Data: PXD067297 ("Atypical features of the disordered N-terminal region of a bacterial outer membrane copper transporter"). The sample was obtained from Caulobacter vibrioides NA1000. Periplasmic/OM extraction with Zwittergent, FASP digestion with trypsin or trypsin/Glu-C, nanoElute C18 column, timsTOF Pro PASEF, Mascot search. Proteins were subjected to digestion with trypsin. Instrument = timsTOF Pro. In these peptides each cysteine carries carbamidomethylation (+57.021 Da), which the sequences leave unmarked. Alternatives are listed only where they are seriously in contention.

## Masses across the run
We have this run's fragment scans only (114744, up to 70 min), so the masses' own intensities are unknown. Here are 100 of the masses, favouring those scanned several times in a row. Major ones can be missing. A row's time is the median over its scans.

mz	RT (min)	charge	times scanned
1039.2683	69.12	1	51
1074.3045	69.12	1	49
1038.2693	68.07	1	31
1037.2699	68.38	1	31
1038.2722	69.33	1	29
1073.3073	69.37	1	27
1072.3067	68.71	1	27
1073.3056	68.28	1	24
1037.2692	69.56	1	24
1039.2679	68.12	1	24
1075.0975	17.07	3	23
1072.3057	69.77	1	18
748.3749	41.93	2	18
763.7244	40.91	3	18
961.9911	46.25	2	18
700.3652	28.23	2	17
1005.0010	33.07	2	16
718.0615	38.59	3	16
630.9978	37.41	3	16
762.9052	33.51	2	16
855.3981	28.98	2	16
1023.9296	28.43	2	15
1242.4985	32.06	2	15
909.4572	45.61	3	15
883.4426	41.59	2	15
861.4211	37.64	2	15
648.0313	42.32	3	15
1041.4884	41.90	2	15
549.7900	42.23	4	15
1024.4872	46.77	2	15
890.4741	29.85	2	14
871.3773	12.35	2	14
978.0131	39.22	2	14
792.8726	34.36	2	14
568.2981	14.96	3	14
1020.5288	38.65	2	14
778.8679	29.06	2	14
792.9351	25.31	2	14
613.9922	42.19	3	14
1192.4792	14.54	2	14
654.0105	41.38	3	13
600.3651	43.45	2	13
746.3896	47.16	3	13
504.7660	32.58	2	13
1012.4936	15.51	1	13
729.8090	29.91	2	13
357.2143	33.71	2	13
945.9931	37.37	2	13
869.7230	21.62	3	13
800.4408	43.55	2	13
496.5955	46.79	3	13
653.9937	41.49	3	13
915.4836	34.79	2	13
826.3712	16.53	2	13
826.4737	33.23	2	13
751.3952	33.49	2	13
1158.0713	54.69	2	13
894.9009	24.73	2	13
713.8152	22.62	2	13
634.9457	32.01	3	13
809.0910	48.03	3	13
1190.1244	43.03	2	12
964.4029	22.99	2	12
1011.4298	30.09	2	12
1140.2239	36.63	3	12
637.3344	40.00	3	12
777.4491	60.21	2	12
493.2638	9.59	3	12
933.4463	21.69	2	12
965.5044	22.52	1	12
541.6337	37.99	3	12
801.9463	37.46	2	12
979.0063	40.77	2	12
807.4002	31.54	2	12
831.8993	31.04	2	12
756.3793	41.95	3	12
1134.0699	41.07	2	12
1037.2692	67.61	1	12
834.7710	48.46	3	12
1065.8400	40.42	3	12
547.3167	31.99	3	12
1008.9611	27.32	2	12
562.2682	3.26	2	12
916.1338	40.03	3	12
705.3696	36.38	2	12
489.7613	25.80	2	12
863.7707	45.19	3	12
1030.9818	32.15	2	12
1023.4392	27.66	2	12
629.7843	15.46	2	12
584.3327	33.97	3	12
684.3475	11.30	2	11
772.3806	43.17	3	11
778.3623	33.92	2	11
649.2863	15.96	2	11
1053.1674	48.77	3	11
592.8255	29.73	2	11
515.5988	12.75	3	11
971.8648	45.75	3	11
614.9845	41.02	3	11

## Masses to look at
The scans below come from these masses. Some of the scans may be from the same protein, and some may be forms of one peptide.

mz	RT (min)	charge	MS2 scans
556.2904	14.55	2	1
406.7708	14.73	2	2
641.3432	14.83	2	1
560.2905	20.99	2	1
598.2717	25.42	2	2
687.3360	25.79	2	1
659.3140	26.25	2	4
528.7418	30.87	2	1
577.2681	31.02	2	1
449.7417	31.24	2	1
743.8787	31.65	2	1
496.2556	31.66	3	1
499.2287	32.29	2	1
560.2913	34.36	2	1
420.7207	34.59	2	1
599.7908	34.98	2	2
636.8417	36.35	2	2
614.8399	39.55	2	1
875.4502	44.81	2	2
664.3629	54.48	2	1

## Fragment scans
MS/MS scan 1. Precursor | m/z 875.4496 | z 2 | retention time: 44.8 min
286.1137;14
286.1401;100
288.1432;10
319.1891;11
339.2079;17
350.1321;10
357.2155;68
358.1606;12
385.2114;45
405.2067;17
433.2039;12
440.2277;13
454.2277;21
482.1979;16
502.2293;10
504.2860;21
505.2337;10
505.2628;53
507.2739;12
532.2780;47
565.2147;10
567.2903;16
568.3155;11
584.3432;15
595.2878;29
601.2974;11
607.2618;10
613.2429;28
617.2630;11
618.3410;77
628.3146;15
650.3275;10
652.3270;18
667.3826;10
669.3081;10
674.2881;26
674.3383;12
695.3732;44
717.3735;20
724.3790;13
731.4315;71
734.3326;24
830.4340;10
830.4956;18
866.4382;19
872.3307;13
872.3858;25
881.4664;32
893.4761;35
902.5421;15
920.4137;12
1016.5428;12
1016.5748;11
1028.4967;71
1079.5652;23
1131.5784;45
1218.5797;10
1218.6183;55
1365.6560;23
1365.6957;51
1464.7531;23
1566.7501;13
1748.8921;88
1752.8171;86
Fragment assignments:
b(3): 286.1401
a(4): 357.2155
b(4): 385.2114
a(5): 504.2860
y(5): 505.2628
b(5): 532.2780
b(6)-H2O: 601.2974
y(6): 618.3410
y(13)-H2O²⁺: 674.3383
y(14)-NH3²⁺: 724.3790
y(7): 731.4315
b(7): 734.3326
y(8): 830.4956
precursor-H2O²⁺: 866.4382
b(9): 920.4137
y(10): 1016.5748
y(11): 1131.5784
y(12): 1218.6183
y(13): 1365.6957
y(14): 1464.7531
Plausible peptides:
- VDAVFSDDAVILTEAGK | near certain

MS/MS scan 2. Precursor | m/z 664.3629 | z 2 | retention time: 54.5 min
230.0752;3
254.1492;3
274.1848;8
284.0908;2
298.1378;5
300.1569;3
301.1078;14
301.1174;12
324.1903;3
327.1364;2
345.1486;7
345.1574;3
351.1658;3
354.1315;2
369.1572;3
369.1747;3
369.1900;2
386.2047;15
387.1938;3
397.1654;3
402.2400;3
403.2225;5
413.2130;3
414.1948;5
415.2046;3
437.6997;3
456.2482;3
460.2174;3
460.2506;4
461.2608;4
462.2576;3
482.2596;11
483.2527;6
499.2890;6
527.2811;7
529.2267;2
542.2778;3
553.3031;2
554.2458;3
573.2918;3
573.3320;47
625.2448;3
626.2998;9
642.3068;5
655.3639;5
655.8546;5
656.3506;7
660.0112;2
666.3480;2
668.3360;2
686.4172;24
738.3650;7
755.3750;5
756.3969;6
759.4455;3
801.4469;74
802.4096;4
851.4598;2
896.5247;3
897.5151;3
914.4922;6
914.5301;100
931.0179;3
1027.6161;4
Fragment assignments:
internal-DN: 230.0752
y(2): 274.1848
b(3)-NH3: 284.0908
internal-LGE: 300.1569
b(3): 301.1174
y(3)-NH3: 386.2047
b(4)-NH3: 397.1654
y(3): 403.2225
b(4): 414.1948
y(4): 460.2506
a(5): 499.2890
b(5): 527.2811
y(5): 573.3320
b(6): 642.3068
precursor-H2O²⁺: 655.3639
precursor-NH3²⁺: 655.8546
precursor-NH3²⁺ iso1: 656.3506
y(6): 686.4172
b(7)-NH3: 738.3650
y(7): 801.4469
b(8)-NH3: 851.4598
y(8)-H2O: 896.5247
y(8)-NH3: 897.5151
y(8): 914.5301
y(9): 1027.6161
Plausible peptides:
- ADNILDILGEVR | near certain

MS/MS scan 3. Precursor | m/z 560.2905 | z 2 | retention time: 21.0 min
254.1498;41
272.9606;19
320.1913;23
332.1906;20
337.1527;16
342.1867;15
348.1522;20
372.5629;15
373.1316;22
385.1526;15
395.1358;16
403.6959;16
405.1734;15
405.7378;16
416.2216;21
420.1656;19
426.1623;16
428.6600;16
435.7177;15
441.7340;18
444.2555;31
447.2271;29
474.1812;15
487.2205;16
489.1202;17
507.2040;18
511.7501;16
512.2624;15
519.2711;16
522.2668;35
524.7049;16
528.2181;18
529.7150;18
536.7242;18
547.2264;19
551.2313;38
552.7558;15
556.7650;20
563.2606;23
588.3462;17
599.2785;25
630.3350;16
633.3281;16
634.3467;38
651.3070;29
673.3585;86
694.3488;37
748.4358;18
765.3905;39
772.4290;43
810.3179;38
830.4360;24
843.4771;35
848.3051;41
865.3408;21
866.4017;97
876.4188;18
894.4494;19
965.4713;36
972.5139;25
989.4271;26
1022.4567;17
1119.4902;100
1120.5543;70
Fragment assignments:
b(3): 348.1522
y(4): 444.2555
b(4): 447.2271
y(7): 673.3585
y(8): 772.4290
y(9): 843.4771
y(10): 972.5139
Plausible peptides:
- FEAVTGATPAR | near certain
Another precursor seems to contribute: GPVSQEFEAR, 2+, precursor 560.27. Ions: b(3) 254.1498, y(4) 522.2668, y(5) 651.3070, y(7) 866.4017, y(8) 965.4713

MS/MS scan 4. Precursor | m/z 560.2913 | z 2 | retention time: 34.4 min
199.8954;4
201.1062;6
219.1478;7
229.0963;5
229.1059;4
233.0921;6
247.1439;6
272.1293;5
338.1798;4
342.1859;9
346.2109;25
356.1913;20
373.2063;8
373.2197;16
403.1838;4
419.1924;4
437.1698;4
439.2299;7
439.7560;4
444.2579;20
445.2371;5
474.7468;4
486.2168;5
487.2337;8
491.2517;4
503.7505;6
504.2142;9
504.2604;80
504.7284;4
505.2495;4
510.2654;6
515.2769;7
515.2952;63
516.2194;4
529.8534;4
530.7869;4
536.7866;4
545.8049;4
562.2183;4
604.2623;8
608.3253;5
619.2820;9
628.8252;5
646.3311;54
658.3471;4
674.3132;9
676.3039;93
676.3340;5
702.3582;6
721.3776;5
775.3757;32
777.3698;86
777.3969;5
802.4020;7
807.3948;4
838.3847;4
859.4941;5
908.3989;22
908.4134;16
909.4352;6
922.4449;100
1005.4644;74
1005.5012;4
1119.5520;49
Fragment assignments:
y(4): 444.2579
y(5): 515.2952
b(7): 676.3340
b(8): 777.3698
Plausible peptides:
- FEAVTGATPAR | likely
Another precursor seems to contribute: LPMMMAAPTR, 2+, precursor 559.78. Ions: b(3) 342.1859, y(3) 373.2197, b(5) 604.2623, y(6) 646.3311, y(8) 908.4134, y(9) 1005.4644

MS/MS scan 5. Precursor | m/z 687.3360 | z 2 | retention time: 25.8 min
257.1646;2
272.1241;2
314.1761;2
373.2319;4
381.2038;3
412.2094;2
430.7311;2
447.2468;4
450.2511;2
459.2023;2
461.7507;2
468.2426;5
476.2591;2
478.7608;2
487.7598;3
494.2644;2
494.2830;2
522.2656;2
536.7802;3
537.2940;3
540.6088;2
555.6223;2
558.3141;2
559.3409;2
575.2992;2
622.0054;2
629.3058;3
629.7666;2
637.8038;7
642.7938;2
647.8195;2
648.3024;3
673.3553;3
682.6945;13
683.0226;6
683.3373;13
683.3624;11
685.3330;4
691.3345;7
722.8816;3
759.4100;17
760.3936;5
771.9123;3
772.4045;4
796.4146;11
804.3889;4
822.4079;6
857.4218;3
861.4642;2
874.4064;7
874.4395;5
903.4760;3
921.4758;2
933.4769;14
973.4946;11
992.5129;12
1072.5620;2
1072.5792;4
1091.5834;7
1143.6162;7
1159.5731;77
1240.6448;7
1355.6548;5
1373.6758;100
Fragment assignments:
y(12)²⁺: 637.8038
y(7): 683.3373
b(6): 691.3345
y(8): 796.4146
y(9): 933.4769
y(11): 1159.5731
precursor: 1373.6758
Plausible peptides:
- VDPEHLTFSSGGK | likely

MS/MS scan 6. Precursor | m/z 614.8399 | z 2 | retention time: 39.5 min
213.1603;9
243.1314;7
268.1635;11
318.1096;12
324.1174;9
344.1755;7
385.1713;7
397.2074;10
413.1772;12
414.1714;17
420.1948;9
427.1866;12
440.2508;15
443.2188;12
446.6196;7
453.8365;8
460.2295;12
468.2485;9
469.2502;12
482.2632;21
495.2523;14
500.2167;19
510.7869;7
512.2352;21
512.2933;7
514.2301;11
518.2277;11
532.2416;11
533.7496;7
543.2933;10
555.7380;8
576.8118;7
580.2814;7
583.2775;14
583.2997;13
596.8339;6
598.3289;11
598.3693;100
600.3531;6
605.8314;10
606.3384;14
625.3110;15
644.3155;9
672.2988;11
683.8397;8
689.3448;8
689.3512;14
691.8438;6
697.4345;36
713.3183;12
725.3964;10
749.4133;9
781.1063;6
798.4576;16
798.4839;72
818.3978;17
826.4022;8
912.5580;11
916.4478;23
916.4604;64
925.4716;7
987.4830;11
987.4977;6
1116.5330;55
Fragment assignments:
internal-VPA: 268.1635
b(3): 318.1096
b(5)-H2O: 514.2301
b(5): 532.2416
y(6): 598.3693
precursor-H2O²⁺: 605.8314
precursor-H2O²⁺ iso1: 606.3384
y(7): 697.4345
y(8): 798.4839
Plausible peptides:
- MDALTVPAAALR | likely

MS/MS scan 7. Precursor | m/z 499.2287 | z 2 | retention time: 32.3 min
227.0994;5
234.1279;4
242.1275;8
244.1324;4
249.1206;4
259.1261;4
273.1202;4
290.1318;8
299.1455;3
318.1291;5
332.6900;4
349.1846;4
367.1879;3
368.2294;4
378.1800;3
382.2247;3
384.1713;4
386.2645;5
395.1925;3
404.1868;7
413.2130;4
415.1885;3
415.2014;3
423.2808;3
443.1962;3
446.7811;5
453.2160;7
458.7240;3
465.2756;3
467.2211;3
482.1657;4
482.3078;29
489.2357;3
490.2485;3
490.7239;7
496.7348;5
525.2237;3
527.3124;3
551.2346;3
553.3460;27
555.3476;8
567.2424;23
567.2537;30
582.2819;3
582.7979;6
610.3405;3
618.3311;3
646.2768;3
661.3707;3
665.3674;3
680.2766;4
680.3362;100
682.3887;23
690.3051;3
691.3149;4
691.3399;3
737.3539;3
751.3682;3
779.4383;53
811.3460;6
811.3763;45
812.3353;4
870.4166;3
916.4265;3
Fragment assignments:
y(2)-NH3: 273.1202
a(2): 290.1318
b(2): 318.1291
y(3): 404.1868
precursor-NH3²⁺: 490.7239
y(4): 567.2537
y(5): 680.3362
b(5)-H2O: 690.3051
y(6): 811.3763
Plausible peptides:
- WMLYNDR | very likely

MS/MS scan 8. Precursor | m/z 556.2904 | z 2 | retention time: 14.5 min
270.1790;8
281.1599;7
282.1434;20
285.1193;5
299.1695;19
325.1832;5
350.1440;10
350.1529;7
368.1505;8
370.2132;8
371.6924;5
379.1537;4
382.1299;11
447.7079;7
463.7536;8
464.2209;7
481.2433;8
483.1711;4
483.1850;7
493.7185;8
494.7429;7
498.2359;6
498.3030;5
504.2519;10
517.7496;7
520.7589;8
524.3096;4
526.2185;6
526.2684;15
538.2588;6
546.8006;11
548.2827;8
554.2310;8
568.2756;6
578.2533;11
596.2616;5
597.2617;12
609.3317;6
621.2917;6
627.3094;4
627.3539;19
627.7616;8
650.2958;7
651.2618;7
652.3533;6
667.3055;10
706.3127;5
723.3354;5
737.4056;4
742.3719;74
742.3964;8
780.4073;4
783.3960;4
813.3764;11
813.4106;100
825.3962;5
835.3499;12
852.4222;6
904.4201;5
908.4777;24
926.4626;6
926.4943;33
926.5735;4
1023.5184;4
Fragment assignments:
b(3)-H2O: 281.1599
b(3)-NH3: 282.1434
b(3): 299.1695
b(4): 370.2132
y(6)²⁺: 371.6924
y(8)²⁺: 463.7536
internal-EHTI: 481.2433
internal-DEHT: 483.1850
y(4): 498.3030
b(6)-H2O: 596.2616
b(6)-NH3: 597.2617
y(5)-H2O: 609.3317
y(5): 627.3539
y(6): 742.3719
y(7): 813.4106
b(8)-NH3: 835.3499
y(8)-H2O: 908.4777
y(8): 926.4943
y(9)-NH3: 1023.5184
Plausible peptides:
- ANLADEHTIK | near certain

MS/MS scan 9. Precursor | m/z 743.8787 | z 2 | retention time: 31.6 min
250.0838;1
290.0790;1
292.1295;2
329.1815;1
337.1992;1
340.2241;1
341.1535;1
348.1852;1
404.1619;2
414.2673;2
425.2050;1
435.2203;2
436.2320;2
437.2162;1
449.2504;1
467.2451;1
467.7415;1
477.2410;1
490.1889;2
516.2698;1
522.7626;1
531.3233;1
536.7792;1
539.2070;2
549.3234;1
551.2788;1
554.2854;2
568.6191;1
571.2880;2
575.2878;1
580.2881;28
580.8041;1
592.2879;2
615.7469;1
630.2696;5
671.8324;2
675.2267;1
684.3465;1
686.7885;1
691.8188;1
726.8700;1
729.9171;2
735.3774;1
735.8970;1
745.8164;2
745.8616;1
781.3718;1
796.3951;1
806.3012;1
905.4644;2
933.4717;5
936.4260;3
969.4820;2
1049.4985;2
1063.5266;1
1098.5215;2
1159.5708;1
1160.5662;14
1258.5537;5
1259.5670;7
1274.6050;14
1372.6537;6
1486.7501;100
Fragment assignments:
y(4): 348.1852
y(5): 435.2203
y(9)²⁺: 467.2451
internal-PEHL: 477.2410
y(10)-H2O²⁺: 522.7626
b(5): 554.2854
y(11)-H2O²⁺: 571.2880
y(11)²⁺: 580.2881
precursor-NH3²⁺: 735.3774
b(8): 905.4644
y(9): 933.4717
y(11): 1159.5708
y(12): 1274.6050
precursor: 1486.7501
Plausible peptides:
- LVDPEHLTFSSGGK | very likely

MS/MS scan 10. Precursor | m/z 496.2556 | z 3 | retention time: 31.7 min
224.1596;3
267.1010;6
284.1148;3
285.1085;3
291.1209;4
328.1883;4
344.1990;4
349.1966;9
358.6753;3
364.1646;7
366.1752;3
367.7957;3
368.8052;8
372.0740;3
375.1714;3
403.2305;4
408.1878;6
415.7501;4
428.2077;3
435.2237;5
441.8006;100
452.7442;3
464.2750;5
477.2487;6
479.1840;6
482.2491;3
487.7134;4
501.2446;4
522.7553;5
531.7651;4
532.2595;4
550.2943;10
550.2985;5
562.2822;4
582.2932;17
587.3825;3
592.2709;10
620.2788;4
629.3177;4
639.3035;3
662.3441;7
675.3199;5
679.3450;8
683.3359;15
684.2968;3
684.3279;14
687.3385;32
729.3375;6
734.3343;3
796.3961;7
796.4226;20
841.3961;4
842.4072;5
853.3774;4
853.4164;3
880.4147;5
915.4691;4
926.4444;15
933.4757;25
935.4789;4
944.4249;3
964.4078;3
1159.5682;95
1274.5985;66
Same neutral mass as scan 9, at another charge and at about the same time. Shared peaks include that scan's y(5), y(9), y(11) and y(12).
Fragment assignments:
b(3): 328.1883
internal-PEH: 364.1646
y(5): 435.2237
internal-PEHL: 477.2487
y(10)-H2O²⁺: 522.7553
y(10)²⁺: 531.7651
y(6): 582.2932
y(7): 683.3359
y(13)²⁺: 687.3385
y(8): 796.4226
y(9)-H2O: 915.4691
y(9): 933.4757
y(11): 1159.5682
y(12): 1274.5985
Plausible peptides:
- LVDPEHLTFSSGGK | near certain
Another precursor seems to contribute: M[Oxidation]YEFLDR, 2+, precursor 495.22. Ions: y(3) 403.2305, y(4) 550.2985, y(5) 679.3450, y(6) 842.4072

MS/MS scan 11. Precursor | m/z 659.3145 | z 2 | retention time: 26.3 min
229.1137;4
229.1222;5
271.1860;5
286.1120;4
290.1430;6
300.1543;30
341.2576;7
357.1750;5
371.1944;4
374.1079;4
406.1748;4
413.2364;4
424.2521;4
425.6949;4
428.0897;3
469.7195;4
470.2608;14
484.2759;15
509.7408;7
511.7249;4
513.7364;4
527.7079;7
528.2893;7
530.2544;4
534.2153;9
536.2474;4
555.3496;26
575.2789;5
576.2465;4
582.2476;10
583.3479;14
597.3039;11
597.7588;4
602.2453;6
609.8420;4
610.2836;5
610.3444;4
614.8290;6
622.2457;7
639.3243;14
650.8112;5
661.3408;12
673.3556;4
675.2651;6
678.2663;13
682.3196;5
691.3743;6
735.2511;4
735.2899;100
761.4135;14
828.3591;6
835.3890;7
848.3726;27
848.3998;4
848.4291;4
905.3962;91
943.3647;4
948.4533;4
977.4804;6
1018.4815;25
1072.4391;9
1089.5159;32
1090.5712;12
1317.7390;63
Fragment assignments:
b(2): 229.1222
y(2): 290.1430
b(3): 300.1543
internal-EALG: 371.1944
b(4): 413.2364
b(5): 470.2608
y(10)²⁺: 509.7408
y(4): 534.2153
y(11)-H2O²⁺: 536.2474
a(6): 555.3496
b(6): 583.3479
precursor-NH3²⁺: 650.8112
y(6): 678.2663
y(7): 735.2899
y(8): 848.3726
y(9): 905.3962
y(10): 1018.4815
y(11): 1089.5159
Plausible peptides:
- VEALGLGGSEDDR | near certain

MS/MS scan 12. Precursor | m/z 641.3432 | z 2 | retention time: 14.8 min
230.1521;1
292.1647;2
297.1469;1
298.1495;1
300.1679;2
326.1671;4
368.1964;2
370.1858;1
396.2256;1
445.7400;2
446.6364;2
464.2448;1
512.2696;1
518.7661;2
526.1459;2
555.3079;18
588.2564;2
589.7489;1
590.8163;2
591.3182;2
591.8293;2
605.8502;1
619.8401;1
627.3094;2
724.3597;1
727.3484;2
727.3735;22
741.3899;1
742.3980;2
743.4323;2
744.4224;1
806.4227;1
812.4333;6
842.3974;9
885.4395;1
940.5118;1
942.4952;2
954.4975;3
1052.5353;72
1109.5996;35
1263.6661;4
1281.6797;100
Fragment assignments:
b(2): 230.1521
b(5): 555.3079
y(11)²⁺: 590.8163
y(11)²⁺ iso1: 591.3182
y(7): 727.3735
y(8): 842.3974
y(10): 1052.5353
precursor: 1281.6797
Plausible peptides:
- TKPLDPATEPGR | very likely

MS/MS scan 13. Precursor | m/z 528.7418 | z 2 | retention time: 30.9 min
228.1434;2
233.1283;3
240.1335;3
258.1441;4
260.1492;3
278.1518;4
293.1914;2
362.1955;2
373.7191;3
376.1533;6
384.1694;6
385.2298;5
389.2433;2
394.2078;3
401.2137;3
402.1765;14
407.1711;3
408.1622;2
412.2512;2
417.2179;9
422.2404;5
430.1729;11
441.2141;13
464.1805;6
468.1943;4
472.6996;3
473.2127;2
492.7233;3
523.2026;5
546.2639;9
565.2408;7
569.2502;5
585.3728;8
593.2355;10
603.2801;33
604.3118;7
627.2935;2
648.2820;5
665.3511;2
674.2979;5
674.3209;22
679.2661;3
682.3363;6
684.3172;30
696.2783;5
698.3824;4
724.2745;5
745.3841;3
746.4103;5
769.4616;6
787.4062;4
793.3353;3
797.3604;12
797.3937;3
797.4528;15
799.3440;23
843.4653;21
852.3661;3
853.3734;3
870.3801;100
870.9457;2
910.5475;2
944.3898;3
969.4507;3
Fragment assignments:
b(3)-H2O: 240.1335
b(3): 258.1441
y(2): 278.1518
internal-GWY: 407.1711
internal-ADGW: 430.1729
y(3): 441.2141
y(4): 627.2935
y(5): 684.3172
y(6): 799.3440
y(7)-H2O: 852.3661
y(7)-H2O iso1: 853.3734
y(7): 870.3801
y(8): 969.4507
Plausible peptides:
- SVADGWYMK | near certain
Another precursor seems to contribute: LRELEGVLAGEGQGR, 3+, precursor 528.62. Ions: y(4) 417.2179, y(5) 546.2639, y(6) 603.2801, y(7) 674.3209, b(6) 698.3824, y(8) 787.4062, b(7) 797.4528

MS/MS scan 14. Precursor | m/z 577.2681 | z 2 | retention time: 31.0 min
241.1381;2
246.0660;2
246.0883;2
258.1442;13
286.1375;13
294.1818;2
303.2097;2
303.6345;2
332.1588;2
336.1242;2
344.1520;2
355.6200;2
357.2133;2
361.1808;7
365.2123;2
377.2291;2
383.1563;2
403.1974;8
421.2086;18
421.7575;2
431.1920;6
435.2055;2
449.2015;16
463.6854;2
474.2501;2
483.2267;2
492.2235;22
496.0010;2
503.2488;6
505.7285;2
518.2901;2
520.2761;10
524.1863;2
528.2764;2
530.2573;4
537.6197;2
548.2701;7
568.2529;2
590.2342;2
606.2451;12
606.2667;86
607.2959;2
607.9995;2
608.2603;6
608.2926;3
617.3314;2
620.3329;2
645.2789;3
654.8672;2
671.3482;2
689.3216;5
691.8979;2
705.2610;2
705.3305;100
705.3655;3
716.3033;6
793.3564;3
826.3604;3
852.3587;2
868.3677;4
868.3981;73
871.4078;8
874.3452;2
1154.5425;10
Fragment assignments: nothing assigned
Plausible peptides: none found

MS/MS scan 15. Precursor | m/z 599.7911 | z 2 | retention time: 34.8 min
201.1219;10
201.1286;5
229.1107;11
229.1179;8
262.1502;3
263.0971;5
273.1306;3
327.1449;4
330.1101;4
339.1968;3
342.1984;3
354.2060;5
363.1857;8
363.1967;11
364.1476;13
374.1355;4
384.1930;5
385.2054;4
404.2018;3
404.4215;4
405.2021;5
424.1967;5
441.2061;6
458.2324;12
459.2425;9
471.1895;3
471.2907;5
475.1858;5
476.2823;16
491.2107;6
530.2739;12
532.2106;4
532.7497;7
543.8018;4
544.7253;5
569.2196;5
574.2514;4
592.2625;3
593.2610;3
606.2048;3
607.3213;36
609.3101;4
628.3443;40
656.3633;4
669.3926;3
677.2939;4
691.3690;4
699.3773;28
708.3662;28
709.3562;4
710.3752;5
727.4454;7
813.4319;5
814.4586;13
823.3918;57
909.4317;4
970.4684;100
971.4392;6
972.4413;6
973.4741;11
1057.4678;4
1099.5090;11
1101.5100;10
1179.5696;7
Fragment assignments:
a(2): 201.1219
b(2): 229.1179
y(2): 262.1502
y(3): 363.1967
internal-FDT: 364.1476
y(4): 476.2823
b(4): 491.2107
b(5)-H2O: 574.2514
b(5): 592.2625
y(5): 607.3213
y(6): 708.3662
y(7): 823.3918
y(8): 970.4684
y(9): 1099.5090
Plausible peptides:
- VEFDTMITSR | near certain

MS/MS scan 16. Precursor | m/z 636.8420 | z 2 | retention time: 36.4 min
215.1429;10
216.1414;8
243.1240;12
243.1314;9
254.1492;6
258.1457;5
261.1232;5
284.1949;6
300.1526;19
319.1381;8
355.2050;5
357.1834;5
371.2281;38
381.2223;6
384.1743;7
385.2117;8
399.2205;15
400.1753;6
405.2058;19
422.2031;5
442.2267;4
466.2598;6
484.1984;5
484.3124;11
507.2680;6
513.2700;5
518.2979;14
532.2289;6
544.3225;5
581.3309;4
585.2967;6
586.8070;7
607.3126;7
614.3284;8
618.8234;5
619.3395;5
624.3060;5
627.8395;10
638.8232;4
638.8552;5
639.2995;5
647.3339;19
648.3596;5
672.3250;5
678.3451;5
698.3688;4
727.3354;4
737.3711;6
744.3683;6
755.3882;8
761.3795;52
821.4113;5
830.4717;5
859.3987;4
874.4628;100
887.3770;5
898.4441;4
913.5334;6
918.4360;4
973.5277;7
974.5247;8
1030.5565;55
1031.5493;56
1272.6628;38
Fragment assignments:
a(2): 215.1429
b(2): 243.1314
b(3): 300.1526
a(4): 371.2281
b(4): 399.2205
y(3): 405.2058
y(9)-NH3²⁺: 507.2680
y(4): 518.2979
precursor-H2O²⁺: 627.8395
y(5): 647.3339
b(7)-H2O: 737.3711
b(7): 755.3882
y(6): 761.3795
y(7): 874.4628
y(8): 973.5277
y(8) iso1: 974.5247
y(9): 1030.5565
Plausible peptides:
- LEGVLNEIETR | near certain

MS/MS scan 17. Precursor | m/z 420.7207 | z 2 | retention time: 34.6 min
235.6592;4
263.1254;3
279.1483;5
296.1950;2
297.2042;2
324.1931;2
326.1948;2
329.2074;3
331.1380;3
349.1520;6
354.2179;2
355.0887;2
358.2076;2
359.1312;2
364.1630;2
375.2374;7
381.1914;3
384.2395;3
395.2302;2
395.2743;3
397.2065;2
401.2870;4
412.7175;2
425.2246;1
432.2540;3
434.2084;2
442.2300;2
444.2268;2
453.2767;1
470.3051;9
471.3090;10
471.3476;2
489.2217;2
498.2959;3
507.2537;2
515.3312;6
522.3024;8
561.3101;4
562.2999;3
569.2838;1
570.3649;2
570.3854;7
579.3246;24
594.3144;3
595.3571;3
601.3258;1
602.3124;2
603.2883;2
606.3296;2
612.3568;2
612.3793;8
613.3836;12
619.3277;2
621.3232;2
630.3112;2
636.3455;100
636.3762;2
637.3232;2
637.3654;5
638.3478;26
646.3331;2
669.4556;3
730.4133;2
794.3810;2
Fragment assignments:
internal-GGFS: 349.1520
y(3)-NH3: 358.2076
y(3): 375.2374
y(4): 522.3024
y(5)-H2O: 561.3101
y(5)-NH3: 562.2999
y(5): 579.3246
y(6)-NH3: 619.3277
y(6): 636.3455
Plausible peptides:
- GFGGFSIR | near certain

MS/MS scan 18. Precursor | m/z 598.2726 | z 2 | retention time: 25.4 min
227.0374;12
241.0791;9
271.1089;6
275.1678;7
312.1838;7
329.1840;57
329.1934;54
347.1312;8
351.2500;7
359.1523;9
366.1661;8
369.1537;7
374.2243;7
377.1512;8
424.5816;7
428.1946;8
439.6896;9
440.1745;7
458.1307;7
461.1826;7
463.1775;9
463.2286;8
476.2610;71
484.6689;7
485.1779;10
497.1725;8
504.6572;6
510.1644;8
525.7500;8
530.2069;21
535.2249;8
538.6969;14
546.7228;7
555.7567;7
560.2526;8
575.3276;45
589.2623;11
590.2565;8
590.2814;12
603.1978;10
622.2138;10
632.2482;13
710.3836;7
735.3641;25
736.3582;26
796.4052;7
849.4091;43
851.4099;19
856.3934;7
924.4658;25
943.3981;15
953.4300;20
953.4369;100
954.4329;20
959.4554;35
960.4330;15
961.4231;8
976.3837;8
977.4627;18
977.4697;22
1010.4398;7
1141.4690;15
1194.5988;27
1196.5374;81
Fragment assignments:
y(3): 329.1934
b(4): 461.1826
y(4): 476.2610
y(5): 575.3276
precursor-H2O²⁺: 589.2623
b(5)-H2O: 603.1978
y(6): 735.3641
y(7): 849.4091
y(8)-NH3: 960.4330
y(8): 977.4627
Plausible peptides:
- SMQNCVFPGR | near certain

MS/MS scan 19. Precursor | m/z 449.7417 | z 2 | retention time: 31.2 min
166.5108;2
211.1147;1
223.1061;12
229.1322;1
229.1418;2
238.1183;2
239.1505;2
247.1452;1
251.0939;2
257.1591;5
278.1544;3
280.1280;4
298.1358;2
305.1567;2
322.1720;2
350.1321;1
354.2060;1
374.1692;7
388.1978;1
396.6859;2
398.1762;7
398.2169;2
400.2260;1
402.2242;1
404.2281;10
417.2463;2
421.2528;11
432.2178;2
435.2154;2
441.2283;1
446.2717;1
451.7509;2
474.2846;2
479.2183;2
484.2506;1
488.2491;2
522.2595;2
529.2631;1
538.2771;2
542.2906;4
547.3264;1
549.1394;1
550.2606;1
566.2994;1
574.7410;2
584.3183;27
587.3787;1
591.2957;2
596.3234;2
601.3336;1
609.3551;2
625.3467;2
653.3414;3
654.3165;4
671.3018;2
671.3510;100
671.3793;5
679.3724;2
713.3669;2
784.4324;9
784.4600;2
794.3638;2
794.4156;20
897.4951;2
Fragment assignments:
internal-FV: 247.1452
y(2)-NH3: 257.1591
b(3)-NH3: 298.1358
y(3)-NH3: 404.2281
y(3): 421.2528
precursor-NH3²⁺: 441.2283
y(4): 584.3183
y(5)-H2O: 653.3414
y(5)-NH3: 654.3165
y(5): 671.3510
y(6): 784.4324
Plausible peptides:
- NLSYFVR | near certain

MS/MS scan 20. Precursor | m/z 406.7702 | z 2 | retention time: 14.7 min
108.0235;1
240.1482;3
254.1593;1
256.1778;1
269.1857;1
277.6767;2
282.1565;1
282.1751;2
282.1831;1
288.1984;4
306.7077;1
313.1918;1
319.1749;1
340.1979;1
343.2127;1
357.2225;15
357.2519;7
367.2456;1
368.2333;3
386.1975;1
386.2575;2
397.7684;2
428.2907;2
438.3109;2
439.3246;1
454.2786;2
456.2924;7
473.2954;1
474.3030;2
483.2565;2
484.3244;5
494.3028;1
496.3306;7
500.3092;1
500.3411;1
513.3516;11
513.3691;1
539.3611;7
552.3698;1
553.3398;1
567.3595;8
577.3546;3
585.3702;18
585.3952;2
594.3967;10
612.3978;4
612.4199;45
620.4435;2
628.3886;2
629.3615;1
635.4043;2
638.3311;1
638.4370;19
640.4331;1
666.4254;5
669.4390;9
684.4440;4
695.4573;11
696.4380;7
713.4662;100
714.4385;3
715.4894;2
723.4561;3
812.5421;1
Fragment assignments:
internal-RP: 254.1593
internal-VR: 256.1778
b(3)-H2O: 282.1831
y(5)²⁺: 306.7077
internal-TVR: 357.2225
y(3): 357.2519
internal-RPL: 367.2456
precursor-H2O²⁺: 397.7684
internal-TVRP: 454.2786
b(4): 456.2924
y(4)-NH3: 496.3306
y(4): 513.3516
b(5): 553.3398
y(5): 612.4199
a(6): 638.4370
b(6): 666.4254
y(6)-H2O: 695.4573
y(6)-NH3: 696.4380
y(6): 713.4662
Plausible peptides:
- VTVRPLK | near certain

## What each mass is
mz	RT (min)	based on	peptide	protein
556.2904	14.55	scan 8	ANLADEHTIK	ftrA
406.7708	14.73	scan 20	VTVRPLK	Methane oxygenase, PmoA family (A0A0H3C711)
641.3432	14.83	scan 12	TKPLDPATEPGR	Methane oxygenase, PmoA family (A0A0H3C711)
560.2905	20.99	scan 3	FEAVTGATPAR	ftrA
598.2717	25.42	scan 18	SMQNCVFPGR	Methane oxygenase, PmoA family (A0A0H3C711)
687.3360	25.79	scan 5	VDPEHLTFSSGGK (uncertain)	Methane oxygenase, PmoA family (A0A0H3C711), if the peptide is right
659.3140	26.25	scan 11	VEALGLGGSEDDR	Methane oxygenase, PmoA family (A0A0H3C711)
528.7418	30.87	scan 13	SVADGWYMK	Methane oxygenase, PmoA family (A0A0H3C711)
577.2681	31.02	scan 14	unknown	-
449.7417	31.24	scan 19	NLSYFVR	Methane oxygenase, PmoA family (A0A0H3C711)
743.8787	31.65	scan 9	LVDPEHLTFSSGGK	Methane oxygenase, PmoA family (A0A0H3C711)
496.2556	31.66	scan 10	LVDPEHLTFSSGGK	Methane oxygenase, PmoA family (A0A0H3C711)
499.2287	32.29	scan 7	WMLYNDR	Methane oxygenase, PmoA family (A0A0H3C711)
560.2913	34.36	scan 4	FEAVTGATPAR (uncertain)	ftrA, if the peptide is right
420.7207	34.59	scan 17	GFGGFSIR	Methane oxygenase, PmoA family (A0A0H3C711)
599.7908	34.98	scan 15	VEFDTMITSR	Methane oxygenase, PmoA family (A0A0H3C711)
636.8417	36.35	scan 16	LEGVLNEIETR	fliX
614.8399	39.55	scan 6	MDALTVPAAALR (uncertain)	DUF5076 domain-containing protein (A0A0H3CDA6), if the peptide is right
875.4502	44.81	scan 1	VDAVFSDDAVILTEAGK	Methane oxygenase, PmoA family (A0A0H3C711)
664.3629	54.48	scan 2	ADNILDILGEVR	fliX

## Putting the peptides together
- Scans 1, 7, 9, 10, 11, 12, 13, 15, 17, 18, 19 and 20: 11 peptides of Methane oxygenase, PmoA family (CCNA_01600, A0A0H3C711). These scans cover residues 30-46, 53-64, 106-121, 159-165, 171-215 and 259-275 of its 302 residues. Scan 5 may belong here too.
- Scans 2 and 16: 2 peptides of Flagellar assembly protein FliX (fliX, O32348). These scans cover residues 78-89 and 121-131 of its 144 residues.
- Scans 3 and 8: 2 peptides of AraC-family transcription regulator FtrA (ftrA, A0A0H3CCD4). These scans cover residues 226-235 and 252-262 of its 319 residues. Scan 4 may belong here too.